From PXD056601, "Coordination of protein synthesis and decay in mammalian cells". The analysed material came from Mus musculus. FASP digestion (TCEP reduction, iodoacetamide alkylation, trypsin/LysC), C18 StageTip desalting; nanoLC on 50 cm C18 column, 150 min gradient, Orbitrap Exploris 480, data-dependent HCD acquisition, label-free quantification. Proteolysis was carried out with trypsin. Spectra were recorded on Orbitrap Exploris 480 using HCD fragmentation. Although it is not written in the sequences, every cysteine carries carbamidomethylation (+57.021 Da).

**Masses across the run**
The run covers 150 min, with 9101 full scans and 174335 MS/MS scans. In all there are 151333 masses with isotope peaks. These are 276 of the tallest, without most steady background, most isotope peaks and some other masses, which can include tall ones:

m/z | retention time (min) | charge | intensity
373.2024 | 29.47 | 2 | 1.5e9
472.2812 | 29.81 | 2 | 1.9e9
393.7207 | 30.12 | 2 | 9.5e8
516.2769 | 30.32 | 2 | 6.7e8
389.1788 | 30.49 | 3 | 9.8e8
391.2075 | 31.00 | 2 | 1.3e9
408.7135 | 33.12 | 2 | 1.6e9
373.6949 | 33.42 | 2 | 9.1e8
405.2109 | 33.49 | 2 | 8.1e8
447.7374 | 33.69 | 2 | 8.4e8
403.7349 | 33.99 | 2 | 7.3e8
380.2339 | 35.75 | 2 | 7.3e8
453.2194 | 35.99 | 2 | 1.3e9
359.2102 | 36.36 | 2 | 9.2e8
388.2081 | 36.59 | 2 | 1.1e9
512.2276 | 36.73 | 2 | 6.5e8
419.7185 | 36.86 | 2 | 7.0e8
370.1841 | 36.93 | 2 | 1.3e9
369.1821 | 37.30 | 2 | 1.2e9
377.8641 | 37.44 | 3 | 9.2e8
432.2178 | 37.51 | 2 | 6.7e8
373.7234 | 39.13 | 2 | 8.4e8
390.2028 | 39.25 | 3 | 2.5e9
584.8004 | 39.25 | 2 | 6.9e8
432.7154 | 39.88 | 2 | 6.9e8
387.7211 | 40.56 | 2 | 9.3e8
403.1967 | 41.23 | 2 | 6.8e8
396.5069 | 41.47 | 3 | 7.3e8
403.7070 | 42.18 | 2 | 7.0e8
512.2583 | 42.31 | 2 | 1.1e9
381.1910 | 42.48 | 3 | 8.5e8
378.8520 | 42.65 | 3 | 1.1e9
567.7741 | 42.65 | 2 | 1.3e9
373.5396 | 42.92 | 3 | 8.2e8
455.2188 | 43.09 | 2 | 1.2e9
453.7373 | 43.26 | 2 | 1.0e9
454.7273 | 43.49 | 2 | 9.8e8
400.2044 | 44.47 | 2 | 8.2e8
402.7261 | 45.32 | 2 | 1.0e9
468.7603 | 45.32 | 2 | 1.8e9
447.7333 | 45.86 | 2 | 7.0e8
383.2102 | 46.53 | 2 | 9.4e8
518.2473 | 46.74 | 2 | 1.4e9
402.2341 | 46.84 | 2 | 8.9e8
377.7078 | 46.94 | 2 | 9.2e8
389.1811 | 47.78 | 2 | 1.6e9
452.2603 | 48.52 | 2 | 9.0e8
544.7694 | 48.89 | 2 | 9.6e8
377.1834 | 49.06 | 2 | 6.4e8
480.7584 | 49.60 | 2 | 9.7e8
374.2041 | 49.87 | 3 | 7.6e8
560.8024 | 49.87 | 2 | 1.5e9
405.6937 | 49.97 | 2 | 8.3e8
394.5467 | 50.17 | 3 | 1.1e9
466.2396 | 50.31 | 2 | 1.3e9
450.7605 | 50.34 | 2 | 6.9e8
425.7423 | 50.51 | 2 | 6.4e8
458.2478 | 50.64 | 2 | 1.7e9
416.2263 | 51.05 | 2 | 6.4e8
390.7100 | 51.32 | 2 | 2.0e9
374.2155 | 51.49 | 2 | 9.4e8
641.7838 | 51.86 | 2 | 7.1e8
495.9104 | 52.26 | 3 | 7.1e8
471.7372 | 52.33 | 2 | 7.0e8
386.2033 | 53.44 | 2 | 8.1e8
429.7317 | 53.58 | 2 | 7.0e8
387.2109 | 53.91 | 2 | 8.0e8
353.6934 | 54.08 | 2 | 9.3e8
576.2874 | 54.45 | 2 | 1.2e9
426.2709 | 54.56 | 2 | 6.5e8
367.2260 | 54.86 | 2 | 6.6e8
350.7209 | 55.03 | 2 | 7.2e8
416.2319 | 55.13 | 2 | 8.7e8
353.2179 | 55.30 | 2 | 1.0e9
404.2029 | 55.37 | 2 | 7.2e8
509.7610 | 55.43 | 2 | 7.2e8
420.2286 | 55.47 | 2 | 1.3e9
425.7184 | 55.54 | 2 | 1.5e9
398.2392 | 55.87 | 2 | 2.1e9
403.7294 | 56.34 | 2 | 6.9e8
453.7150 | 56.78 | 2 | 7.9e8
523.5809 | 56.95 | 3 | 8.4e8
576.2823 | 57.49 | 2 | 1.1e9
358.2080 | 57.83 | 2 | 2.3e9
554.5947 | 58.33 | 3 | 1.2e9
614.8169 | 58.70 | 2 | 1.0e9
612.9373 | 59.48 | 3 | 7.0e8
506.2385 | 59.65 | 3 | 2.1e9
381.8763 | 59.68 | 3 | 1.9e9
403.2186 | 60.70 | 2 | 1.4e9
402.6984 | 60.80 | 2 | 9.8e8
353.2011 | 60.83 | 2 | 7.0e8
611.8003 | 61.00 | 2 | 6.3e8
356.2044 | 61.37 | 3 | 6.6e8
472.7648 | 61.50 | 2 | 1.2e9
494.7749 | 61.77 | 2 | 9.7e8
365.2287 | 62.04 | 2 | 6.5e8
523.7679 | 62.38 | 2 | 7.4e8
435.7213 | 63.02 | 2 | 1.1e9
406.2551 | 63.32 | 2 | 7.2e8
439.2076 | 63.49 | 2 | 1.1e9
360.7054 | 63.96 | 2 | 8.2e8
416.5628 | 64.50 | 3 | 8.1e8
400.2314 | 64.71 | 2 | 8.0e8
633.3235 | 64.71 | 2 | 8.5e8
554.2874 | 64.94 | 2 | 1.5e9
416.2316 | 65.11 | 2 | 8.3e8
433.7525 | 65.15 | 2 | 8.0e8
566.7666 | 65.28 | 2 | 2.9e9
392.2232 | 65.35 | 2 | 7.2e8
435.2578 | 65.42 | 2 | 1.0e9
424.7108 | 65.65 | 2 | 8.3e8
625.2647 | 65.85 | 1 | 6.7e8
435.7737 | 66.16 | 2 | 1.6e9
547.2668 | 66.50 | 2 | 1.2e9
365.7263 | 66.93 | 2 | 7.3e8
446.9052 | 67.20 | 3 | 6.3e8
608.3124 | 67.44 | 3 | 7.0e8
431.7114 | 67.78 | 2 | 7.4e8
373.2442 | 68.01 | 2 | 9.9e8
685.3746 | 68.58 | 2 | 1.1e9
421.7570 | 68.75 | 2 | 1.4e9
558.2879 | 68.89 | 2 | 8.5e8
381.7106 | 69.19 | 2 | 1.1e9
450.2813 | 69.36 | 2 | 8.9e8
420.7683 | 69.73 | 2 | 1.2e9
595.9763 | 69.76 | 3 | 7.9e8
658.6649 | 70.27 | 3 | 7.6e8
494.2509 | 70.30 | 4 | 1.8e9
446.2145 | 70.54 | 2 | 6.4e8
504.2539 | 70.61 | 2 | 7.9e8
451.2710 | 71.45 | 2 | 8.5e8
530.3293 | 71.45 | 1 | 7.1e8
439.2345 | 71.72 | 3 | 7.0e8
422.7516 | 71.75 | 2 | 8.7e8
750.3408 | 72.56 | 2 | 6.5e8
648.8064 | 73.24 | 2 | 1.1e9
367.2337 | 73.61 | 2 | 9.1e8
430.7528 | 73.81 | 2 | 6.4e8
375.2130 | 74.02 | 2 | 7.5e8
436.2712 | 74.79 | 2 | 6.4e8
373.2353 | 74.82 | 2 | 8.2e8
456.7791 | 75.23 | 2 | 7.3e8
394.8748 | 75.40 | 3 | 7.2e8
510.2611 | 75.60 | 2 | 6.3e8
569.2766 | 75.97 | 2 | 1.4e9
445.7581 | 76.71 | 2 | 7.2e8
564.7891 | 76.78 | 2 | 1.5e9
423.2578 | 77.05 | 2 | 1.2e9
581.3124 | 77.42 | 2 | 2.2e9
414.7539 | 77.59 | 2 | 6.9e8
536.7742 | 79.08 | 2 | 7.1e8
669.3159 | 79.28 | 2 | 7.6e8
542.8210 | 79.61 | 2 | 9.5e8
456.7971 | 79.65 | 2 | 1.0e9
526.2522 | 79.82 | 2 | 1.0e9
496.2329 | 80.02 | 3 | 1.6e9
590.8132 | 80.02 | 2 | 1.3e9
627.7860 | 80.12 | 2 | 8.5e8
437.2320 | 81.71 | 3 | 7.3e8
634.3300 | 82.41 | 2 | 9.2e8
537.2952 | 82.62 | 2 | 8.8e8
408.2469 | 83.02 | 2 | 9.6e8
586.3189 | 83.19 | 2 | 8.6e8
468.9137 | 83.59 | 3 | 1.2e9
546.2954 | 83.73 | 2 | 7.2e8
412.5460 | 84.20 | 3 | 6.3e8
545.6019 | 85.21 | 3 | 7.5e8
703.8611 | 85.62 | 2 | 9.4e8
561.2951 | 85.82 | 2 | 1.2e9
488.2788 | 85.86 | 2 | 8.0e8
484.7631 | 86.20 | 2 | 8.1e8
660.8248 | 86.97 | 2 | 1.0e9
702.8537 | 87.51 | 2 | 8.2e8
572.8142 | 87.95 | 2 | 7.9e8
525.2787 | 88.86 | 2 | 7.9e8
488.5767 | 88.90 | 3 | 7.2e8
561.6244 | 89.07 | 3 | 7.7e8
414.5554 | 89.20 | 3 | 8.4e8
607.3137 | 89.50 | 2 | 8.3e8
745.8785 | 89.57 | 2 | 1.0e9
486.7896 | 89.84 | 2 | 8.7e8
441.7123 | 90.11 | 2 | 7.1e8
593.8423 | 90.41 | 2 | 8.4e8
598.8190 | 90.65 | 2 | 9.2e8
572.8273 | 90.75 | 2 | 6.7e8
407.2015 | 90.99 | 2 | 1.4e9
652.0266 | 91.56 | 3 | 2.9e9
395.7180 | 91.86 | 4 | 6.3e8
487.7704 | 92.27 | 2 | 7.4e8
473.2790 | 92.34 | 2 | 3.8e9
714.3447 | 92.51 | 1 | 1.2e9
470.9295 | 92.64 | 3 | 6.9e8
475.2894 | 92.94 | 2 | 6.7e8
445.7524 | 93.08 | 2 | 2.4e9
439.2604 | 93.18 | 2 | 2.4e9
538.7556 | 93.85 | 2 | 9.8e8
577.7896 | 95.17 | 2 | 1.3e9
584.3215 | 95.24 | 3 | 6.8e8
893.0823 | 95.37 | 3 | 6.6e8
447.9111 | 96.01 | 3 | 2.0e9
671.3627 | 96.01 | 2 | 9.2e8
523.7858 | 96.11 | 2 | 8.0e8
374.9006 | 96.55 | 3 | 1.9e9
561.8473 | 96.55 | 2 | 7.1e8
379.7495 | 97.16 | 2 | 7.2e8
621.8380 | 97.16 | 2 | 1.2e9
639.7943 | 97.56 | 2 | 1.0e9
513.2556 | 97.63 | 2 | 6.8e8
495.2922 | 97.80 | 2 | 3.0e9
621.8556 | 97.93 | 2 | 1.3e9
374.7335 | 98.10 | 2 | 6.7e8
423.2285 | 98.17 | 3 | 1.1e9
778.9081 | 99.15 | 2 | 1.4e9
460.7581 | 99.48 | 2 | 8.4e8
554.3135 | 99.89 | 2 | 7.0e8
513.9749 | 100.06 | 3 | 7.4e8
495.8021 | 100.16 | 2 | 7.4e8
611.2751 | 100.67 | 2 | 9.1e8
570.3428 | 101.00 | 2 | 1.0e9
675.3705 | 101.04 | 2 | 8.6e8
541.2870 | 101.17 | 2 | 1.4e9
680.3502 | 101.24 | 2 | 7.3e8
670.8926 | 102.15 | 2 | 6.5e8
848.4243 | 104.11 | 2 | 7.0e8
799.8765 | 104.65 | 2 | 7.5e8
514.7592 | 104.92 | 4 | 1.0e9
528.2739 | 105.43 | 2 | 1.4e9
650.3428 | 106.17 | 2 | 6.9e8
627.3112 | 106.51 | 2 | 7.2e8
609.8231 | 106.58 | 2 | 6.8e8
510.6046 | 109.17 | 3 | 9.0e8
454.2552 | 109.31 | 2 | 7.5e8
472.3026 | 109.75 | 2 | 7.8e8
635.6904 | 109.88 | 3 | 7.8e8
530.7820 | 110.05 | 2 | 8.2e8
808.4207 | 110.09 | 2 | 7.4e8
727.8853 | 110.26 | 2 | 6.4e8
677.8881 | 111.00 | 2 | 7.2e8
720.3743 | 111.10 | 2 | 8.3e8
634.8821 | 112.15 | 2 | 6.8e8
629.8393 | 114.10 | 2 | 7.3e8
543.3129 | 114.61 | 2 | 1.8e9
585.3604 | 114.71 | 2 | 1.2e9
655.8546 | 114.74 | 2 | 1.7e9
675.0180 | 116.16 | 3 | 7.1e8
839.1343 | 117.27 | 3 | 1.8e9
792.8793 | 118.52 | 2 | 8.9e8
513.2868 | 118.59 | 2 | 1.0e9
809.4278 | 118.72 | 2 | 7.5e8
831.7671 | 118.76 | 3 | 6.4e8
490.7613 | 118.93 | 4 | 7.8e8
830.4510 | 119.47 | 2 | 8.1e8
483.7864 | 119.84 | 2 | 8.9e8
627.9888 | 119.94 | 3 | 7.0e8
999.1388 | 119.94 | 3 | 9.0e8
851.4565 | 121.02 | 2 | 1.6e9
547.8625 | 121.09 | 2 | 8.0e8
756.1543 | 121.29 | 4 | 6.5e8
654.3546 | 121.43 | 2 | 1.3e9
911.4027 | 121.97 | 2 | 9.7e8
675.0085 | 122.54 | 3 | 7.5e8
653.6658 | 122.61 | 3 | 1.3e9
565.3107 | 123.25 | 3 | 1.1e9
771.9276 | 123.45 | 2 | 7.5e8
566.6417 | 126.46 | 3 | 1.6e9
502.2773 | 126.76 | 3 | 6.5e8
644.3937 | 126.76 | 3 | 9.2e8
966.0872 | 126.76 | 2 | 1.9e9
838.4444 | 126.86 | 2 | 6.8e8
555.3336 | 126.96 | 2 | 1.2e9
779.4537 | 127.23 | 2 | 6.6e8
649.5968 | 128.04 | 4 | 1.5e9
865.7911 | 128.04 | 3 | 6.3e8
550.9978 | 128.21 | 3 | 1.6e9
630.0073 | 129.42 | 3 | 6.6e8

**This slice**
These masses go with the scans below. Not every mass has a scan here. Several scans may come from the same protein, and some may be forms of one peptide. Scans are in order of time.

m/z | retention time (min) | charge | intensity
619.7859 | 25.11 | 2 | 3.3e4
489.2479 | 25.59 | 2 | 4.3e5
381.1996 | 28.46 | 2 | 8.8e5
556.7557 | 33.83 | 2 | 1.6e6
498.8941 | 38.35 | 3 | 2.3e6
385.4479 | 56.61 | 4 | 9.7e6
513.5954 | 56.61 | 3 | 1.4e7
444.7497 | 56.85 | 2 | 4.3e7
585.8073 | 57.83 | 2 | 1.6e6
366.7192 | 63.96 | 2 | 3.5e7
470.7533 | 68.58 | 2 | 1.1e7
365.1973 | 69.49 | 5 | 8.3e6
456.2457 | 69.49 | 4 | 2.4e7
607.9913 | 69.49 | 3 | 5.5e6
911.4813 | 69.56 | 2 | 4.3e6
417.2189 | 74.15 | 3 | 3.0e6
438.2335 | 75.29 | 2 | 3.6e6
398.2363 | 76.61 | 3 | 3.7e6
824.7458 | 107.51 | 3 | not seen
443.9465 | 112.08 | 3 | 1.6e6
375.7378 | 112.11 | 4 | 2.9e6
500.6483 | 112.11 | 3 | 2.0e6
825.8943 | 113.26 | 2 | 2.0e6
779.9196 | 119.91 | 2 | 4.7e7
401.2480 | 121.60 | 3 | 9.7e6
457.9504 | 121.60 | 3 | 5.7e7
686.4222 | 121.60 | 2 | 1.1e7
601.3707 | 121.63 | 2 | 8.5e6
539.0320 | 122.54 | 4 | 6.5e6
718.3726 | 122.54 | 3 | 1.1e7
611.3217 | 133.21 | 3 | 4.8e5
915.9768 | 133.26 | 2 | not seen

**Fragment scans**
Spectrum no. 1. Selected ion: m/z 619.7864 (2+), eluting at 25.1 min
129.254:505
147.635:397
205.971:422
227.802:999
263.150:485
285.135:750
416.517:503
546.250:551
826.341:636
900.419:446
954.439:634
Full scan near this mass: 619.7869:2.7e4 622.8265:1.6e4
What it could be:
1) FHKN[Deamidated]SESSSSK - likely
Source protein: Pumilio homolog 3 (Pum3, Q8BKS9), if the peptide is right
Peak annotations: 826.341 [y8], 954.439 [y9], 546.250 [y10++], 285.135 [b2]

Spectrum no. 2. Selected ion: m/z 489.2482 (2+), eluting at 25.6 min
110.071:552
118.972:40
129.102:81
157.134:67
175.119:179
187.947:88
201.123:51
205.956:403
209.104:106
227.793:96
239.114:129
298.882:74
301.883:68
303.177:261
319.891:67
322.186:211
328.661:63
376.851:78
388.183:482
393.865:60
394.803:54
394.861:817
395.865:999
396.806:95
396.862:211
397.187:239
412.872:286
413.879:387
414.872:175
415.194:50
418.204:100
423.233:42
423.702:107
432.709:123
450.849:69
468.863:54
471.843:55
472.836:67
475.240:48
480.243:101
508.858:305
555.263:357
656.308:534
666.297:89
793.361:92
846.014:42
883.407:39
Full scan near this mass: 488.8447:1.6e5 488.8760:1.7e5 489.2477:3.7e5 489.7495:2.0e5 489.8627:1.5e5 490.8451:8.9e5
What it could be:
1) LAHTHDGAR - near certain
Source protein: Pumilio homolog 3 (Pum3, Q8BKS9)
Peak annotations: 175.119 [y1], 303.177 [y3], 418.204 [y4], 555.263 [y5], 656.308 [y6], 328.661 [y6++], 793.361 [y7], 397.187 [y7++], 432.709 [y8++], 322.186 [b3], 423.233 [b4], 388.183 [y7-H2O++], 423.702 [y8-H2O++], 157.134 [a2], 480.243 [parent-H2O++], 209.104 [int. AH], 239.114 [int. HT], 110.071 [imm. H]

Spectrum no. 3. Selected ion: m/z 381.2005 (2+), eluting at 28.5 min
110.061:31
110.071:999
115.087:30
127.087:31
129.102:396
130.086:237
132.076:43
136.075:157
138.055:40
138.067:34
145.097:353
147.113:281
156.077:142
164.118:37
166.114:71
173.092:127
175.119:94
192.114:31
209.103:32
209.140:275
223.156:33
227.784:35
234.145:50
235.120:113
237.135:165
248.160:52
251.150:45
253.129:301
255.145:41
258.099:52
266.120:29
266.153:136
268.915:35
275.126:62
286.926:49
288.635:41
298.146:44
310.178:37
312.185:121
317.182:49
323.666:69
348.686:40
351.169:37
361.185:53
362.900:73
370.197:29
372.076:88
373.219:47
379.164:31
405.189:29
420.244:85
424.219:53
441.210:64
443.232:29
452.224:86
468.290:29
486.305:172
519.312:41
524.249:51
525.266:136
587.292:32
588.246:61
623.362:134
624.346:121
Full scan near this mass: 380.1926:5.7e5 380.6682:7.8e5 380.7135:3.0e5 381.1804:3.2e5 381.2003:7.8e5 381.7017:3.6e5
What it could be:
1) HVTGGYK - near certain
Source protein: Sorting nexin-30 (Snx30, Q8CE50)
Peak annotations: 147.113 [y1], 310.178 [y2], 424.219 [y4], 525.266 [y5], 237.135 [b2], 452.224 [b5], 129.102 [y1-H2O], 130.086 [y1-NH3], 209.140 [a2], 379.164 [int. TGGY], 110.071 [imm. H], 136.075 [imm. Y]

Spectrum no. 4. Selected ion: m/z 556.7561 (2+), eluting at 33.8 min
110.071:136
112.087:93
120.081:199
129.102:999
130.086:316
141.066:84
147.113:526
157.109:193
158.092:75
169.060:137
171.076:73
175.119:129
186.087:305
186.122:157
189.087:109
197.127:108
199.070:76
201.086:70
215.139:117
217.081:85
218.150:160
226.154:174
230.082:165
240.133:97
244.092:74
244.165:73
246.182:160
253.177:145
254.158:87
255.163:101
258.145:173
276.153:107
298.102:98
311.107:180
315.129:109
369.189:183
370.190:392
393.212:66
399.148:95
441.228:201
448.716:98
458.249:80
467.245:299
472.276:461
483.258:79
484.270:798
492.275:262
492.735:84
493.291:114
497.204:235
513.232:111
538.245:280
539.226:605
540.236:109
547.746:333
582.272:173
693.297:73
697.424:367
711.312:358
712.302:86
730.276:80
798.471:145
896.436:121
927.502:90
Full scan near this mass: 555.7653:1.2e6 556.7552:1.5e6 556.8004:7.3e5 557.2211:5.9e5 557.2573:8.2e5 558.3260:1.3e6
What it could be:
1) ESGKEGCFAK - near certain
Source protein: Pumilio homolog 3 (Pum3, Q8BKS9)
Peak annotations: 147.113 [y1], 218.150 [y2], 582.272 [y5], 711.312 [y6], 896.436 [y8], 448.716 [y8++], 217.081 [b2], 129.102 [y1-H2O], 130.086 [y1-NH3], 693.297 [y6-H2O], 199.070 [b2-H2O], 513.232 [b5-H2O], 730.276 [b7-H2O], 189.087 [a2], 547.746 [parent-H2O++], 120.081 [imm. F]
Probably mixed in: ANETPKPVEK (2+, m/z 556.80): 186.087 [b2], 276.153 [y2], 315.129 [b3], 472.276 [y4], 697.424 [y6], 798.471 [y7]

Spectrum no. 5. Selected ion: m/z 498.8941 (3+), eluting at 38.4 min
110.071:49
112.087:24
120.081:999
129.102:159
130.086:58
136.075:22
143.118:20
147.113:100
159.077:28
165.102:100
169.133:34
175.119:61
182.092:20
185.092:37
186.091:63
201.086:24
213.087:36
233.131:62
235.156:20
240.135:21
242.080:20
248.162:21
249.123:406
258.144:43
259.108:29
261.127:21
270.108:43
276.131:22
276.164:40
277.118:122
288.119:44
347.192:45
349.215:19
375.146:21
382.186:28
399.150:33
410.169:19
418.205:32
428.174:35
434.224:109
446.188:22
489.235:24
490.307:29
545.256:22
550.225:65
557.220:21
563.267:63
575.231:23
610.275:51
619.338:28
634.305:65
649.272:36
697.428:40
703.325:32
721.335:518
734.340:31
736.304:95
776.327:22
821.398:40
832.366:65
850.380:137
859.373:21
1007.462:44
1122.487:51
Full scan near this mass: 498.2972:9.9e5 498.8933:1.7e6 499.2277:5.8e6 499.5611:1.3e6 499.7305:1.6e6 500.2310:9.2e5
What it could be:
1) FQPDGESDESGAKK - very likely
Source protein: Pumilio homolog 3 (Pum3, Q8BKS9)
Peak annotations: 147.113 [y1], 619.338 [y6], 821.398 [y8], 1007.462 [y10], 1122.487 [y11], 610.275 [y12++], 276.131 [b2], 129.102 [y1-H2O], 130.086 [y1-NH3], 259.108 [b2-NH3], 270.108 [int. PDG], 399.150 [int. PDGE], 120.081 [imm. F]

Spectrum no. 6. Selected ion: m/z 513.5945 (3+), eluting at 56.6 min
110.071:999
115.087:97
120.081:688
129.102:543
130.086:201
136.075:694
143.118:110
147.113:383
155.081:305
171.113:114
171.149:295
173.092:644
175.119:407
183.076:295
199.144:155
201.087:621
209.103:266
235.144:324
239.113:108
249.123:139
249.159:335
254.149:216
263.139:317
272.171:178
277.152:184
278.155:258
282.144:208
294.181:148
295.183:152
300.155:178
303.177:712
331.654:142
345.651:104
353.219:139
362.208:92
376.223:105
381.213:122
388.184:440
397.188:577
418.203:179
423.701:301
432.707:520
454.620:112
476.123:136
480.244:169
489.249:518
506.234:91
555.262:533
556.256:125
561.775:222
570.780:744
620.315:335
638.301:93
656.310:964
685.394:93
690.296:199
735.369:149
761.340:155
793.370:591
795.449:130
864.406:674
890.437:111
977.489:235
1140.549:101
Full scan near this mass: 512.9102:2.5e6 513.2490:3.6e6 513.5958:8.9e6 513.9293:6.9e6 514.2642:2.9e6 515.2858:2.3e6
Relative to scan 2, this peptide measures about 561.28 Da heavier. Shared peaks include scan 2's y1, y3, y4, y5, y6, y7, y7++ and y8++.
What it could be:
1) EAVVYLAHTHDGAR - near certain
Source protein: Pumilio homolog 3 (Pum3, Q8BKS9)
Peak annotations: 175.119 [y1], 303.177 [y3], 418.203 [y4], 555.262 [y5], 656.310 [y6], 793.370 [y7], 397.188 [y7++], 864.406 [y8], 432.707 [y8++], 977.489 [y9], 489.249 [y9++], 1140.549 [y10], 570.780 [y10++], 620.315 [y11++], 201.087 [b2], 300.155 [b3], 638.301 [y6-H2O], 388.184 [y7-H2O++], 423.701 [y8-H2O++], 480.244 [y9-H2O++], 561.775 [y10-H2O++], 183.076 [b2-H2O], 282.144 [b3-H2O], 381.213 [b4-H2O], 173.092 [a2], 143.118 [int. AV-CO], 171.113 [int. AV], 171.149 [int. VV-CO], 199.144 [int. VV], 209.103 [int. AH], 235.144 [int. VY-CO], 239.113 [int. HT], 249.159 [int. YL-CO], 263.139 [int. VY], 277.152 [int. YL], 362.208 [int. VVY], 376.223 [int. VYL], 110.071 [imm. H], 136.075 [imm. Y]

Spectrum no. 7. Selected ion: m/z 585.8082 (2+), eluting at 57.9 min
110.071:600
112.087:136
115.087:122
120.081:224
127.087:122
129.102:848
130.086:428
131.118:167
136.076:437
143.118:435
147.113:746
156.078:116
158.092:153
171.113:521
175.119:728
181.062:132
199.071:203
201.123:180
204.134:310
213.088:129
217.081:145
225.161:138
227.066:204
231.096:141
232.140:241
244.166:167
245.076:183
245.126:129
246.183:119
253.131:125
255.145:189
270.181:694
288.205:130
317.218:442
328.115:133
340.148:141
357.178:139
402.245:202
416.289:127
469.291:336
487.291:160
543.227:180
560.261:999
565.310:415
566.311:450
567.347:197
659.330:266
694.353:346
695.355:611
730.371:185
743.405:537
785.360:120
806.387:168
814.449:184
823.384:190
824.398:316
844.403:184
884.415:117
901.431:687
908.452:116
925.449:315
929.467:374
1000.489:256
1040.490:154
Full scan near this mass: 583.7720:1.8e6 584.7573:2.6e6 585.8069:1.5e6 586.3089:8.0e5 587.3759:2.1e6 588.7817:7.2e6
What it could be:
1) AVVGNAVPCGAR - near certain
Source protein: Endoplasmic reticulum transmembrane helix translocase (Atp13a1, Q9EPE9)
Peak annotations: 175.119 [y1], 560.261 [y5], 659.330 [y6], 730.371 [y7], 844.403 [y8], 901.431 [y9], 1000.489 [y10], 171.113 [b2], 270.181 [b3], 925.449 [b10], 158.092 [y1-NH3], 143.118 [a2], 112.087 [imm. R-NH3]

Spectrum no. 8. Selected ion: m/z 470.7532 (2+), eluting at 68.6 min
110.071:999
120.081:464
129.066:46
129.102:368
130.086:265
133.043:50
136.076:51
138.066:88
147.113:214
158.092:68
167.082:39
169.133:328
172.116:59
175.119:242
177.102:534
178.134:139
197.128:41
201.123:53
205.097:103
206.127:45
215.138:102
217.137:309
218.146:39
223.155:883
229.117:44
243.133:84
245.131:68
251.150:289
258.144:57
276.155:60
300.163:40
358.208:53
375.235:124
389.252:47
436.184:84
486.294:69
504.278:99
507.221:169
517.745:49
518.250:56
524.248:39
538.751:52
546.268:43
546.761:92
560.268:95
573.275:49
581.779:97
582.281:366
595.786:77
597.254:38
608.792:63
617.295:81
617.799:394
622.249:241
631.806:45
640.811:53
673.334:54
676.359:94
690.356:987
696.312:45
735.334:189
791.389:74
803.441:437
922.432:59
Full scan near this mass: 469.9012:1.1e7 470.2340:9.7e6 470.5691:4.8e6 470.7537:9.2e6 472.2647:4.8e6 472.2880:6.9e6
What it could be:
1) HIWESLR - near certain
Source protein: Pumilio homolog 3 (Pum3, Q8BKS9)
Peak annotations: 175.119 [y1], 375.235 [y3], 504.278 [y4], 690.356 [y5], 803.441 [y6], 251.150 [b2], 158.092 [y1-NH3], 358.208 [y3-NH3], 673.334 [y5-NH3], 223.155 [a2], 110.071 [imm. H]
Probably mixed in: GFLDACEK (2+, m/z 470.21): 147.113 [y1], 205.097 [b2], 276.155 [y2], 436.184 [y3], 507.221 [y4], 622.249 [y5], 735.334 [y6]

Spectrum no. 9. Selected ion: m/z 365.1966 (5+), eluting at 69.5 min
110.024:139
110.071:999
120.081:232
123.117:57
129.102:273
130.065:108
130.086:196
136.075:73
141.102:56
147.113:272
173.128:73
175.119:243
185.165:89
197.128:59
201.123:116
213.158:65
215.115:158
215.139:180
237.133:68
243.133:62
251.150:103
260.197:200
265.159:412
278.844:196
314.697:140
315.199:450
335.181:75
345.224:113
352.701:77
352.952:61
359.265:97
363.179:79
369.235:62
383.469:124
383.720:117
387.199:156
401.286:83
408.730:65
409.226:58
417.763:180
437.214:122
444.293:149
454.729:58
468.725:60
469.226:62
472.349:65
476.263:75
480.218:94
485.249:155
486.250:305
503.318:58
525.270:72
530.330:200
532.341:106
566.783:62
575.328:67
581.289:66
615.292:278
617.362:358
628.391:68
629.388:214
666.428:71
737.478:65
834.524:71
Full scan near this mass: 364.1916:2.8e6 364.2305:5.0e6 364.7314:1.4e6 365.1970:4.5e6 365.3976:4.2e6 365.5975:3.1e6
What it could be:
1) DGELHVAEHPAGHLVLK - very likely
Source protein: Pumilio homolog 3 (Pum3, Q8BKS9)
Peak annotations: 147.113 [y1], 260.197 [y2], 359.265 [y3], 472.349 [y4], 666.428 [y6], 369.235 [y7++], 834.524 [y8], 417.763 [y8++], 278.844 [y8+++], 129.102 [y1-H2O], 130.086 [y1-NH3], 363.179 [int. HPAG], 437.214 [int. GELH], 476.263 [int. PAGHL], 575.328 [int. PAGHLV], 110.071 [imm. H]

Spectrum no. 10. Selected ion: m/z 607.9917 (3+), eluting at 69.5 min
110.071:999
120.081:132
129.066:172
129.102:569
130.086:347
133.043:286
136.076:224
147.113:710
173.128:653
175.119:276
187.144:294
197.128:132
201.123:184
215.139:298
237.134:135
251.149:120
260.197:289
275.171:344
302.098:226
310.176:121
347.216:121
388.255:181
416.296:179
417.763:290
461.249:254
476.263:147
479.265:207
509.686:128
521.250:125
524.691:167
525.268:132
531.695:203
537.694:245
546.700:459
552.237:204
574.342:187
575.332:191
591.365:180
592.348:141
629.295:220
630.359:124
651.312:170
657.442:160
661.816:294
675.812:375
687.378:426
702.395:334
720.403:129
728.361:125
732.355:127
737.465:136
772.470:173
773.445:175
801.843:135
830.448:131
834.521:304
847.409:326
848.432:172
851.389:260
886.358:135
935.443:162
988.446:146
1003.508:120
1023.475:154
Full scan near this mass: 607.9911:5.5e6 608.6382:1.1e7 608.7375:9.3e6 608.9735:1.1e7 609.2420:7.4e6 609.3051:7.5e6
The same neutral mass as scan 9, at another charge and at about the same time. Recurring here: scan 9's y1, y2, y8 and y8++.
What it could be:
1) DGELHVAEHPAGHLVLK - near certain
Source protein: Pumilio homolog 3 (Pum3, Q8BKS9)
Peak annotations: 147.113 [y1], 260.197 [y2], 737.465 [y7], 834.521 [y8], 417.763 [y8++], 302.098 [b3], 552.237 [b5], 651.312 [b6], 851.389 [b8], 988.446 [b9], 675.812 [b13++], 732.355 [b14++], 129.102 [y1-H2O], 130.086 [y1-NH3], 476.263 [int. PAGHL], 479.265 [int. ELHV], 575.332 [int. PAGHLV], 110.071 [imm. H]

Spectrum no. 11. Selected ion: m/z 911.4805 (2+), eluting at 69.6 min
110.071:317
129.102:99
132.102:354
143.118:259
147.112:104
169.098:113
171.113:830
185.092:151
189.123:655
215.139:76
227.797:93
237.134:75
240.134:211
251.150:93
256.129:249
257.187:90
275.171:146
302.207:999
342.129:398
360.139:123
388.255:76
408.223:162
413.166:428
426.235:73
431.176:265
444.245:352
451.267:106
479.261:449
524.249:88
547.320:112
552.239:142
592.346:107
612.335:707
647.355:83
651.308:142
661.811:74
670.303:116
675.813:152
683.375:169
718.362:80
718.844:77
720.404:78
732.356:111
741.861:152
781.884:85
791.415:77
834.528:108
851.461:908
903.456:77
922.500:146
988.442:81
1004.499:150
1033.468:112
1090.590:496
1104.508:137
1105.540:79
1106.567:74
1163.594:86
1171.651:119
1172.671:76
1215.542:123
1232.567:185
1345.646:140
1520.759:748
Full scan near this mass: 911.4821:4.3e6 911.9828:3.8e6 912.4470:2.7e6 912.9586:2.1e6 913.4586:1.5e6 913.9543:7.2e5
The same neutral mass as scan 10, in a different charge state and at about the same time. Recurring here: that scan's b5, b6, b9, b13++, b14++ and y1.
What it could be:
1) DGELHVAEHPAGHLVLK - very likely
Source protein: Pumilio homolog 3 (Pum3, Q8BKS9)
Peak annotations: 147.112 [y1], 1171.651 [y11], 552.239 [b5], 651.308 [b6], 988.442 [b9], 675.813 [b13++], 732.356 [b14++], 781.884 [b15++], 129.102 [y1-H2O], 110.071 [imm. H]

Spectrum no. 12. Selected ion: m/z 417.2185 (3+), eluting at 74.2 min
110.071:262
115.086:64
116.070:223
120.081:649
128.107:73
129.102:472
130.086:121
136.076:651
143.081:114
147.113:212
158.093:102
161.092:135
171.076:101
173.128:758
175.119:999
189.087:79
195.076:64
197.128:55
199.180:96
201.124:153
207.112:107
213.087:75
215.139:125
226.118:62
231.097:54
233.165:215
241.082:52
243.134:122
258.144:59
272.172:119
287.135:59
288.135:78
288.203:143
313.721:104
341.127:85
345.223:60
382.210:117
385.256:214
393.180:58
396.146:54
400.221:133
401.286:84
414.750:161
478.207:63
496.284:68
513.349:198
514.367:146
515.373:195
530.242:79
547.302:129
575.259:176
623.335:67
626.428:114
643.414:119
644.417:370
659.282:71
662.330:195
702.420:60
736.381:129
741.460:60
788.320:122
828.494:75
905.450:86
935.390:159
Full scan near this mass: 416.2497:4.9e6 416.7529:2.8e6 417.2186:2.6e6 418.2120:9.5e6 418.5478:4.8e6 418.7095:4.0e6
What it could be:
1) EEYSDLKLPR - near certain
Source protein: Attractin (Atrn, Q9WU60)
Peak annotations: 175.119 [y1], 272.172 [y2], 385.256 [y3], 513.349 [y4], 313.721 [y5++], 741.460 [y6], 828.494 [y7], 414.750 [y7++], 496.284 [y8++], 158.093 [y1-NH3], 241.082 [b2-H2O], 231.097 [a2], 136.076 [imm. Y]
Probably mixed in: SIIFEEHMDK (3+, m/z 416.87): 147.113 [y1], 201.124 [b2], 393.180 [y3], 530.242 [y4], 659.282 [y5], 788.320 [y6], 935.390 [y7]

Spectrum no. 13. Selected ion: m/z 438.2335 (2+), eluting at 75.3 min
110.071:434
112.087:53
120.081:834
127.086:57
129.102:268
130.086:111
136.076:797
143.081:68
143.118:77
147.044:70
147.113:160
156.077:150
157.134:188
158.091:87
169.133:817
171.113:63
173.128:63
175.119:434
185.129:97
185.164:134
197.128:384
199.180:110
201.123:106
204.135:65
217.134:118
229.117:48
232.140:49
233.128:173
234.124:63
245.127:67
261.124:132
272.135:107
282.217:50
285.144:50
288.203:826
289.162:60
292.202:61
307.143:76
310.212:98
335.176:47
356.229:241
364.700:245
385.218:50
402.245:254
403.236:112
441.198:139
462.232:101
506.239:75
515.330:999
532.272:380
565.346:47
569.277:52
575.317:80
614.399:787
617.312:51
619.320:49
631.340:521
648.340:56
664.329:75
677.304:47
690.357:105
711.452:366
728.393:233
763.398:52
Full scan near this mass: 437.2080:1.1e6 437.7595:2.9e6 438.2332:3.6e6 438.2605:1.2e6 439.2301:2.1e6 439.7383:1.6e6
What it could be:
1) FPVEDIR - near certain
Source protein: Translation factor Guf1, mitochondrial (Guf1, Q8C3X4)
Peak annotations: 175.119 [y1], 288.203 [y2], 532.272 [y4], 631.340 [y5], 728.393 [y6], 364.700 [y6++], 245.127 [b2], 158.091 [y1-NH3], 385.218 [y3-H2O], 217.134 [a2], 441.198 [int. PVED], 112.087 [imm. R-NH3], 120.081 [imm. F]
Probably mixed in: YPVLINR (2+, m/z 437.76): 261.124 [b2], 289.162 [y2], 402.245 [y3], 515.330 [y4], 614.399 [y5], 711.452 [y6]

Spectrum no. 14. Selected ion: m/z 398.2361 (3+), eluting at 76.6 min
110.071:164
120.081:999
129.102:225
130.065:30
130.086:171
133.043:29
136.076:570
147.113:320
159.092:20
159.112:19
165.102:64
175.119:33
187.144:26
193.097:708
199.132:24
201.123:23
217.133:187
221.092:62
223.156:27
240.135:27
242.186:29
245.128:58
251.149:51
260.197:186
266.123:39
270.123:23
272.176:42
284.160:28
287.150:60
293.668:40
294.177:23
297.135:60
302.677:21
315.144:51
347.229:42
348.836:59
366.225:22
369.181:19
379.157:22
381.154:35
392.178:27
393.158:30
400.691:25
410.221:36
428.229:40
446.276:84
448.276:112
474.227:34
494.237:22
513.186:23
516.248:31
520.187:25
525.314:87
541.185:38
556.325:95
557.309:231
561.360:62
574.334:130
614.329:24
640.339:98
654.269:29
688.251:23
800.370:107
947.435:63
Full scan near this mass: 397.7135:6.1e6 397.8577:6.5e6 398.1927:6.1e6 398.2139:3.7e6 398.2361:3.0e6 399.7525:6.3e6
What it could be:
1) QKEFVITSLK - near certain
Source protein: Endoplasmic reticulum transmembrane helix translocase (Atp13a1, Q9EPE9)
Peak annotations: 147.113 [y1], 260.197 [y2], 347.229 [y3], 448.276 [y4], 561.360 [y5], 129.102 [y1-H2O], 130.086 [y1-NH3], 242.186 [y2-H2O], 272.176 [y5-H2O++], 240.135 [b2-NH3], 120.081 [b2-H2O++], 516.248 [b4-NH3], 614.329 [b5-H2O]

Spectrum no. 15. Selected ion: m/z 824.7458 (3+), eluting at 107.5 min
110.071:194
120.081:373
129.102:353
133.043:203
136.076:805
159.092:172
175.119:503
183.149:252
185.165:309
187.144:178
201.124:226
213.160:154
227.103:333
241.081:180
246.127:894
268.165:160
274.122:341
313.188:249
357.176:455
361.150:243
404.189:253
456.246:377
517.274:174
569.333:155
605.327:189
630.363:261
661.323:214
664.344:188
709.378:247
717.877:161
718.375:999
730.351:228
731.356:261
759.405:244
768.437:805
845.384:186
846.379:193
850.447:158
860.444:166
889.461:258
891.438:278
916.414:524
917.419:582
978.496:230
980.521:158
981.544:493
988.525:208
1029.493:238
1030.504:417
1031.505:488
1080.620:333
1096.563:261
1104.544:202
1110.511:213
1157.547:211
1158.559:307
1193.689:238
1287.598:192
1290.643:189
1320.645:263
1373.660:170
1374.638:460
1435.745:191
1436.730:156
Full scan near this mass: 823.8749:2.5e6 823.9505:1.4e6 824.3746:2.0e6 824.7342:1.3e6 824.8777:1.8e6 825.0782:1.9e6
What it could be:
1) SAKPMVFAGVYPIDQSEYNNLK at M+1 - toss-up
2) ATLVESSTSGFTPSGAGASVSMIASR at M+1 - long shot
Source protein: Translation factor Guf1, mitochondrial (Guf1, Q8C3X4), if the peptide is right
Peak annotations (first sequence): 1110.511 [y9], 1320.645 [y11], 889.461 [b9], 988.525 [b10], 129.102 [y1-H2O], 120.081 [imm. F], 136.076 [imm. Y]

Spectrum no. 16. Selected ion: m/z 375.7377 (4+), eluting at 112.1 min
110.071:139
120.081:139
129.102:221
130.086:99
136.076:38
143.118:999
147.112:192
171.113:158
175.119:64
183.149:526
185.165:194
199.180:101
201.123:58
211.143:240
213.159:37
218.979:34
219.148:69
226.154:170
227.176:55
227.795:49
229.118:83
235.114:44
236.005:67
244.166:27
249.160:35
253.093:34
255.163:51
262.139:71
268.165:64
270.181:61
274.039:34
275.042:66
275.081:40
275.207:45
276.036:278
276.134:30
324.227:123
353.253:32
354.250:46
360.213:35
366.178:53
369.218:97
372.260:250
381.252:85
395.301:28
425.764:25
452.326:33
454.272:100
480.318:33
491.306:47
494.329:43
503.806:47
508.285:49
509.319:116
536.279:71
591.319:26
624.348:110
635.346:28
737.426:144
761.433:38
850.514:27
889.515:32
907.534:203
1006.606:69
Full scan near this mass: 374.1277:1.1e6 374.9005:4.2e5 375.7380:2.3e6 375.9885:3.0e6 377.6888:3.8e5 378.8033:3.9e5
What it could be:
1) GIPILVGLLDHPKK - near certain
Source protein: Catenin delta-1 (Ctnnd1, P30999)
Peak annotations: 147.112 [y1], 275.207 [y2], 372.260 [y3], 509.319 [y4], 255.163 [y4++], 624.348 [y5], 737.426 [y6], 369.218 [y6++], 850.514 [y7], 425.764 [y7++], 907.534 [y8], 454.272 [y8++], 1006.606 [y9], 503.806 [y9++], 171.113 [b2], 268.165 [b3], 381.252 [b4], 494.329 [b5], 129.102 [y1-H2O], 130.086 [y1-NH3], 354.250 [y3-H2O], 491.306 [y4-H2O], 360.213 [y6-H2O++], 889.515 [y8-H2O], 143.118 [a2], 353.253 [a4], 183.149 [int. IP-CO], 185.165 [int. LV-CO], 199.180 [int. IL-CO], 201.123 [int. LD-CO], 211.143 [int. IP], 213.159 [int. LV], 226.154 [int. PK], 227.176 [int. IL], 229.118 [int. LD], 253.093 [int. DH], 270.181 [int. LVG], 324.227 [int. IPI], 366.178 [int. LDH], 480.318 [int. PILVG], 110.071 [imm. H]

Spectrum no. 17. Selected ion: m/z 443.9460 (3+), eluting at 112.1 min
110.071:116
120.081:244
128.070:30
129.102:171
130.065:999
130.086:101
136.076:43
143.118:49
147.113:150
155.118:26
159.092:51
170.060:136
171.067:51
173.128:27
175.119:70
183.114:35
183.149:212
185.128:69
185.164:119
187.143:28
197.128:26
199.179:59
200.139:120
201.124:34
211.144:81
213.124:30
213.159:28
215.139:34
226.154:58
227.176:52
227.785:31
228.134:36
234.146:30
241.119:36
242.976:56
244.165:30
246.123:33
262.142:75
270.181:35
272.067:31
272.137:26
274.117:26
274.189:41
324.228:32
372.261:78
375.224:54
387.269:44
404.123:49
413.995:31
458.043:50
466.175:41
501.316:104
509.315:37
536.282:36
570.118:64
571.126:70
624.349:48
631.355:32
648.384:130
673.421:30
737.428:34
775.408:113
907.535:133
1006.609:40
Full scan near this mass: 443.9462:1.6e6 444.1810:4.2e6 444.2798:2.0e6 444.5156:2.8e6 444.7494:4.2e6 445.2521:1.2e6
Relative to scan 16, the neutral mass is about 170.11 Da lighter. Recurring here: that scan's y1, y3, y4, y5, y6, y8 and y9. Moved by the same mass: scan 16's b4 to 211.144 (b2 here), b5 to 324.228 (b3 here).
What it could be:
1) PILVGLLDHPKK - near certain
Source protein: Catenin delta-1 (Ctnnd1, P30999)
Peak annotations: 147.113 [y1], 372.261 [y3], 509.315 [y4], 624.349 [y5], 737.428 [y6], 907.535 [y8], 1006.609 [y9], 211.144 [b2], 324.228 [b3], 129.102 [y1-H2O], 130.086 [y1-NH3], 183.149 [a2], 270.181 [int. LVG], 110.071 [imm. H]

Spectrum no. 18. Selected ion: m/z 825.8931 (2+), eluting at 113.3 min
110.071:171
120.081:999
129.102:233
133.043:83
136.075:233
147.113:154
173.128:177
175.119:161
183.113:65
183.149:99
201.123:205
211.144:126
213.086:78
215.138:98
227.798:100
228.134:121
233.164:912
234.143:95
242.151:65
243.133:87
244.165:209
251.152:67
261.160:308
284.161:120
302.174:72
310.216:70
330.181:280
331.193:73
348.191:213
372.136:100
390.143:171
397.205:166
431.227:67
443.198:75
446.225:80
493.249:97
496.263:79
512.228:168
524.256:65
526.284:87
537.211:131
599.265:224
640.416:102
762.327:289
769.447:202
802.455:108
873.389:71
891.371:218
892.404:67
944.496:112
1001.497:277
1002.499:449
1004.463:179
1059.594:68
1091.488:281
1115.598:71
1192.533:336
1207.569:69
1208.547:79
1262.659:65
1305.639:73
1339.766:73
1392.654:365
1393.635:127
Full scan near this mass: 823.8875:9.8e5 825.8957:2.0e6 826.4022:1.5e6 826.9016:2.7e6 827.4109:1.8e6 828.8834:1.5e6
What it could be:
1) CTQFIPMDVIDSPK - very likely
Source protein: Mitochondrial 10-formyltetrahydrofolate dehydrogenase (Aldh1l2, Q8K009)
Peak annotations: 147.113 [y1], 244.165 [y2], 331.193 [y3], 446.225 [y4], 1001.497 [y9], 390.143 [b3], 537.211 [b4], 129.102 [y1-H2O], 372.136 [b3-H2O], 133.043 [a1], 443.198 [int. PMDV], 120.081 [imm. F]

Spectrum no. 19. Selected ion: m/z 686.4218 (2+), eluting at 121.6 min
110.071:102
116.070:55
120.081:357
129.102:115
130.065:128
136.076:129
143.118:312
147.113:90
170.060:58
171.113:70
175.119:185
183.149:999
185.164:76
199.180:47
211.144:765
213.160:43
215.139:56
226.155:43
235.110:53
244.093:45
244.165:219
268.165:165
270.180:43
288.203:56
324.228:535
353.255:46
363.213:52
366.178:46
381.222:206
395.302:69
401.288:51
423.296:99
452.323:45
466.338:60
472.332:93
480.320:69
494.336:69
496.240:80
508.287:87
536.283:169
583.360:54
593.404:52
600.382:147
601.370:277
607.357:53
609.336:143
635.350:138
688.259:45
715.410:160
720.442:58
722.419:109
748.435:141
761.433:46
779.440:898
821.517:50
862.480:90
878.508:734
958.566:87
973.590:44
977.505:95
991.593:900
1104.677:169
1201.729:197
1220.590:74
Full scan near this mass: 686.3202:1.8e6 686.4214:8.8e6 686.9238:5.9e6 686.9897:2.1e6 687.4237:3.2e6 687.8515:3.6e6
Compared with scan 16, the neutral mass is about 128.09 Da lighter. The peaks in common include that scan's b2, b3, b5 and y1. Shifted by that mass: that scan's y3 to 244.165 (y2 here), y4 to 381.222 (y3 here), y6 to 609.336 (y5 here), y7 to 722.419 (y6 here), y8 to 779.440 (y7 here).
What it could be:
1) GIPILVGLLDHPK - near certain
Source protein: Catenin delta-1 (Ctnnd1, P30999)
Peak annotations: 147.113 [y1], 244.165 [y2], 381.222 [y3], 609.336 [y5], 722.419 [y6], 779.440 [y7], 878.508 [y8], 991.593 [y9], 1104.677 [y10], 1201.729 [y11], 601.370 [y11++], 171.113 [b2], 268.165 [b3], 494.336 [b5], 593.404 [b6], 129.102 [y1-H2O], 226.155 [y2-H2O], 363.213 [y3-H2O], 761.433 [y7-H2O], 143.118 [a2], 466.338 [a5], 183.149 [int. IP-CO], 185.164 [int. LV-CO], 211.144 [int. IP], 213.160 [int. LV], 270.180 [int. LVG], 324.228 [int. IPI], 366.178 [int. LDH], 423.296 [int. PILV], 480.320 [int. PILVG], 110.071 [imm. H]

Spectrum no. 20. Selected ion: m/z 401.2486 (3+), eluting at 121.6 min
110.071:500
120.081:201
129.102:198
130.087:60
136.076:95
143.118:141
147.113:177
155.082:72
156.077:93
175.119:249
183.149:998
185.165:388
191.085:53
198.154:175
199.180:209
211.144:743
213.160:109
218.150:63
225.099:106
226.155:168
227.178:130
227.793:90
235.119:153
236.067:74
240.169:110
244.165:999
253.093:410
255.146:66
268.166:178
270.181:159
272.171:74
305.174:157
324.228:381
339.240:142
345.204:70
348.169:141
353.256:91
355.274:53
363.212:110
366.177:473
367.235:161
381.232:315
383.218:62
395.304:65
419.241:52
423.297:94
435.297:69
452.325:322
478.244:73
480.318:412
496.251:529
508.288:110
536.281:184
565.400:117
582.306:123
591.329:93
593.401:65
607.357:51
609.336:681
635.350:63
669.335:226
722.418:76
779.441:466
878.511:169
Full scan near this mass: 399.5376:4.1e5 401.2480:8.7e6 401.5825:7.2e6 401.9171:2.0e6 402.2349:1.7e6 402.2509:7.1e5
Against scan 17, this peptide measures about 128.09 Da lighter. The peaks in common include that scan's b2, b3 and y1. Moved by the same mass: that scan's y3 to 244.165 (y2 here), y5 to 496.251 (y4 here), y6 to 609.336 (y5 here), y8 to 779.441 (y7 here), y9 to 878.511 (y8 here).
What it could be:
1) PILVGLLDHPK - near certain
Source protein: Catenin delta-1 (Ctnnd1, P30999)
Peak annotations: 147.113 [y1], 244.165 [y2], 496.251 [y4], 609.336 [y5], 305.174 [y5++], 722.418 [y6], 779.441 [y7], 878.511 [y8], 211.144 [b2], 324.228 [b3], 423.297 [b4], 480.318 [b5], 593.401 [b6], 129.102 [y1-H2O], 130.087 [y1-NH3], 226.155 [y2-H2O], 363.212 [y3-H2O], 478.244 [y4-H2O], 591.329 [y5-H2O], 183.149 [a2], 395.304 [a4], 452.325 [a5], 185.165 [int. LV-CO], 213.160 [int. LV], 225.099 [int. DH-CO], 235.119 [int. HP], 253.093 [int. DH], 270.181 [int. LVG], 366.177 [int. LDH], 110.071 [imm. H]

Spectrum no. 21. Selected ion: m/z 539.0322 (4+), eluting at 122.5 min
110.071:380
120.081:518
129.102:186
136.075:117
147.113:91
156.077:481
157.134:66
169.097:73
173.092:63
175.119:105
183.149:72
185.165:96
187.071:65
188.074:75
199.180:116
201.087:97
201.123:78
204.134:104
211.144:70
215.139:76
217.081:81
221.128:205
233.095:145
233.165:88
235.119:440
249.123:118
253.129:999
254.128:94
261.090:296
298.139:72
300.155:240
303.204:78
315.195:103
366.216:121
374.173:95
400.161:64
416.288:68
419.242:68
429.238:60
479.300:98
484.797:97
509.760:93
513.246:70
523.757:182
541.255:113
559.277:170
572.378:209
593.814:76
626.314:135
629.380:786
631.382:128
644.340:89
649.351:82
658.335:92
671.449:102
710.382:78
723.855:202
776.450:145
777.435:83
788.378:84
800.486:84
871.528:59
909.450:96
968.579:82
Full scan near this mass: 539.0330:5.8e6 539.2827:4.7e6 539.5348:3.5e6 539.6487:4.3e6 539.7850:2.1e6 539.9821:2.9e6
What it could be:
1) MEIVDHALHALTDEVIIPH - near certain
Source protein: Catenin delta-1 (Ctnnd1, P30999)
Peak annotations: 156.077 [y1], 253.129 [y2], 366.216 [y3], 479.300 [y4], 261.090 [b2], 374.173 [b3], 909.450 [b8], 523.757 [b9++], 559.277 [b10++], 723.855 [b13++], 788.378 [b14++], 235.119 [y2-H2O], 233.095 [a2], 110.071 [imm. H]

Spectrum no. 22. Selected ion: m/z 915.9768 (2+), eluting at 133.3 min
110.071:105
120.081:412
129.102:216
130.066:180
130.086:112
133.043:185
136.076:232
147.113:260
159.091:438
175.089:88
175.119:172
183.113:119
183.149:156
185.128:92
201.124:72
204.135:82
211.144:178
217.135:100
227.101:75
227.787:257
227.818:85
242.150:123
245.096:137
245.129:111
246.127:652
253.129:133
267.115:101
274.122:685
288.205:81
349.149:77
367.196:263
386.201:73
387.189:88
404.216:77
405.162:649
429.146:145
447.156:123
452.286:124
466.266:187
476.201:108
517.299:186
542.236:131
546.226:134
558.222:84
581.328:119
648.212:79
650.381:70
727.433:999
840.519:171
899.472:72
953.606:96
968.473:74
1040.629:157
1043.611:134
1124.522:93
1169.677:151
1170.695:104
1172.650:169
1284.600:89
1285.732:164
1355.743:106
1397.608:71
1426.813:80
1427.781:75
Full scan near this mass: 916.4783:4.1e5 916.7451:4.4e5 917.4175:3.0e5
What it could be:
1) CLMAWESIIPLLQEK - near certain
Source protein: Sorting nexin-30 (Snx30, Q8CE50)
Peak annotations: 147.113 [y1], 404.216 [y3], 517.299 [y4], 727.433 [y6], 840.519 [y7], 953.606 [y8], 1040.629 [y9], 1169.677 [y10], 1355.743 [y11], 274.122 [b2], 405.162 [b3], 476.201 [b4], 129.102 [y1-H2O], 130.086 [y1-NH3], 386.201 [y3-H2O], 387.189 [y3-NH3], 133.043 [a1], 246.127 [a2], 183.113 [int. SI-H2O], 183.149 [int. IP-CO], 201.124 [int. SI], 211.144 [int. IP], 242.150 [int. LQ], 452.286 [int. PLLQ], 581.328 [int. PLLQE], 159.091 [imm. W]

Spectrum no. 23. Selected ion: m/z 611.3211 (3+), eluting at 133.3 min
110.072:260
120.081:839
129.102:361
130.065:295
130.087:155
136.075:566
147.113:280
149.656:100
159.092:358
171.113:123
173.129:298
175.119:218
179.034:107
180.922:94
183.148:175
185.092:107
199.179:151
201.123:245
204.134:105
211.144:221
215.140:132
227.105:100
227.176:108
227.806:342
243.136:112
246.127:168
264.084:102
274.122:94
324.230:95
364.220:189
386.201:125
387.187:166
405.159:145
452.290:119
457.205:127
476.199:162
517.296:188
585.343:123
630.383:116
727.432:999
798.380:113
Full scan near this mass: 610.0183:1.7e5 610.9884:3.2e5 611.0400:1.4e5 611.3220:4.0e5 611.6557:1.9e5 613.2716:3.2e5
What it could be:
1) CLMAWESIIPLLQEK at M+1 - near certain
Source protein: Sorting nexin-30 (Snx30, Q8CE50)
Peak annotations: 147.113 [y1], 517.296 [y4], 630.383 [y5], 727.432 [y6], 364.220 [y6++], 585.343 [y10++], 274.122 [b2], 405.159 [b3], 476.199 [b4], 129.102 [y1-H2O], 130.087 [y1-NH3], 386.201 [y3-H2O], 387.187 [y3-NH3], 246.127 [a2], 324.230 [int. IIP], 452.290 [int. PLLQ], 159.092 [imm. W]

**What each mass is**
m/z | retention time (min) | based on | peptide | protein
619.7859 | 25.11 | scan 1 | FHKN[Deamidated]SESSSSK (uncertain) | Pum3, if the peptide is right
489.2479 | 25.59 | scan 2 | LAHTHDGAR | Pum3
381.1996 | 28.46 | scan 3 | HVTGGYK | Snx30
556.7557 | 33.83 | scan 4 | ESGKEGCFAK | Pum3
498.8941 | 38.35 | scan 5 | FQPDGESDESGAKK | Pum3
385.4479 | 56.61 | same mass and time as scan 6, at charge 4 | EAVVYLAHTHDGAR | Pum3
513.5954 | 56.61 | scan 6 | EAVVYLAHTHDGAR | Pum3
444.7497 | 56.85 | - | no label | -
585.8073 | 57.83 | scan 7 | AVVGNAVPCGAR | Atp13a1
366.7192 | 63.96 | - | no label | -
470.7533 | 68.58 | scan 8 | HIWESLR | Pum3
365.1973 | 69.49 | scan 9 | DGELHVAEHPAGHLVLK | Pum3
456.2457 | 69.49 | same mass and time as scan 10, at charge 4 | DGELHVAEHPAGHLVLK | Pum3
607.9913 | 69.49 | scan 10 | DGELHVAEHPAGHLVLK | Pum3
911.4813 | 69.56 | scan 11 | DGELHVAEHPAGHLVLK | Pum3
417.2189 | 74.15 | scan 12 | EEYSDLKLPR | Atrn
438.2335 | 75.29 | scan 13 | FPVEDIR | Guf1
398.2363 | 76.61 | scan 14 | QKEFVITSLK | Atp13a1
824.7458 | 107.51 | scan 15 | SAKPMVFAGVYPIDQSEYNNLK at M+1 (uncertain) | Guf1, if the peptide is right
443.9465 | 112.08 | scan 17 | PILVGLLDHPKK | Ctnnd1
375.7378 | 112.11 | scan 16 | GIPILVGLLDHPKK | Ctnnd1
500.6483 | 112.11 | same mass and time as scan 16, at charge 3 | GIPILVGLLDHPKK | Ctnnd1
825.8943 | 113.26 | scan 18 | CTQFIPMDVIDSPK | Aldh1l2
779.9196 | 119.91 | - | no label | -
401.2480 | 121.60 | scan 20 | PILVGLLDHPK | Ctnnd1
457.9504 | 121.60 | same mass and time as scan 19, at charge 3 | GIPILVGLLDHPK | Ctnnd1
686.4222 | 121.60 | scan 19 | GIPILVGLLDHPK | Ctnnd1
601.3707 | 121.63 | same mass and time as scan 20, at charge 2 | PILVGLLDHPK | Ctnnd1
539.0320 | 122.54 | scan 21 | MEIVDHALHALTDEVIIPH | Ctnnd1
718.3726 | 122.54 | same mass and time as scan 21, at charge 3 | MEIVDHALHALTDEVIIPH | Ctnnd1
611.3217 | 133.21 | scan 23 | CLMAWESIIPLLQEK at M+1 | Snx30
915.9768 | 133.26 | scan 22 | CLMAWESIIPLLQEK | Snx30

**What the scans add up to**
- Scans 2, 4, 5, 6, 8, 9, 10 and 11: 6 peptides of Pumilio homolog 3 (Pum3, Q8BKS9). These scans cover residues 93-106, 139-145, 352-365, 542-558 and 569-578 of its 647 residues. Scan 1 may belong here too.
- Scans 3, 22 and 23: 2 peptides of Sorting nexin-30 (Snx30, Q8CE50). These scans cover residues 228-234 and 419-433 of its 437 residues.
- Scans 7 and 14: 2 peptides of Endoplasmic reticulum transmembrane helix translocase (Atp13a1, Q9EPE9). These scans cover residues 2-13 and 841-850 of its 1200 residues.
- Scans 16, 17, 19, 20 and 21: 5 peptides of Catenin delta-1 (Ctnnd1, P30999). These scans cover residues 409-422 and 487-505 of its 938 residues.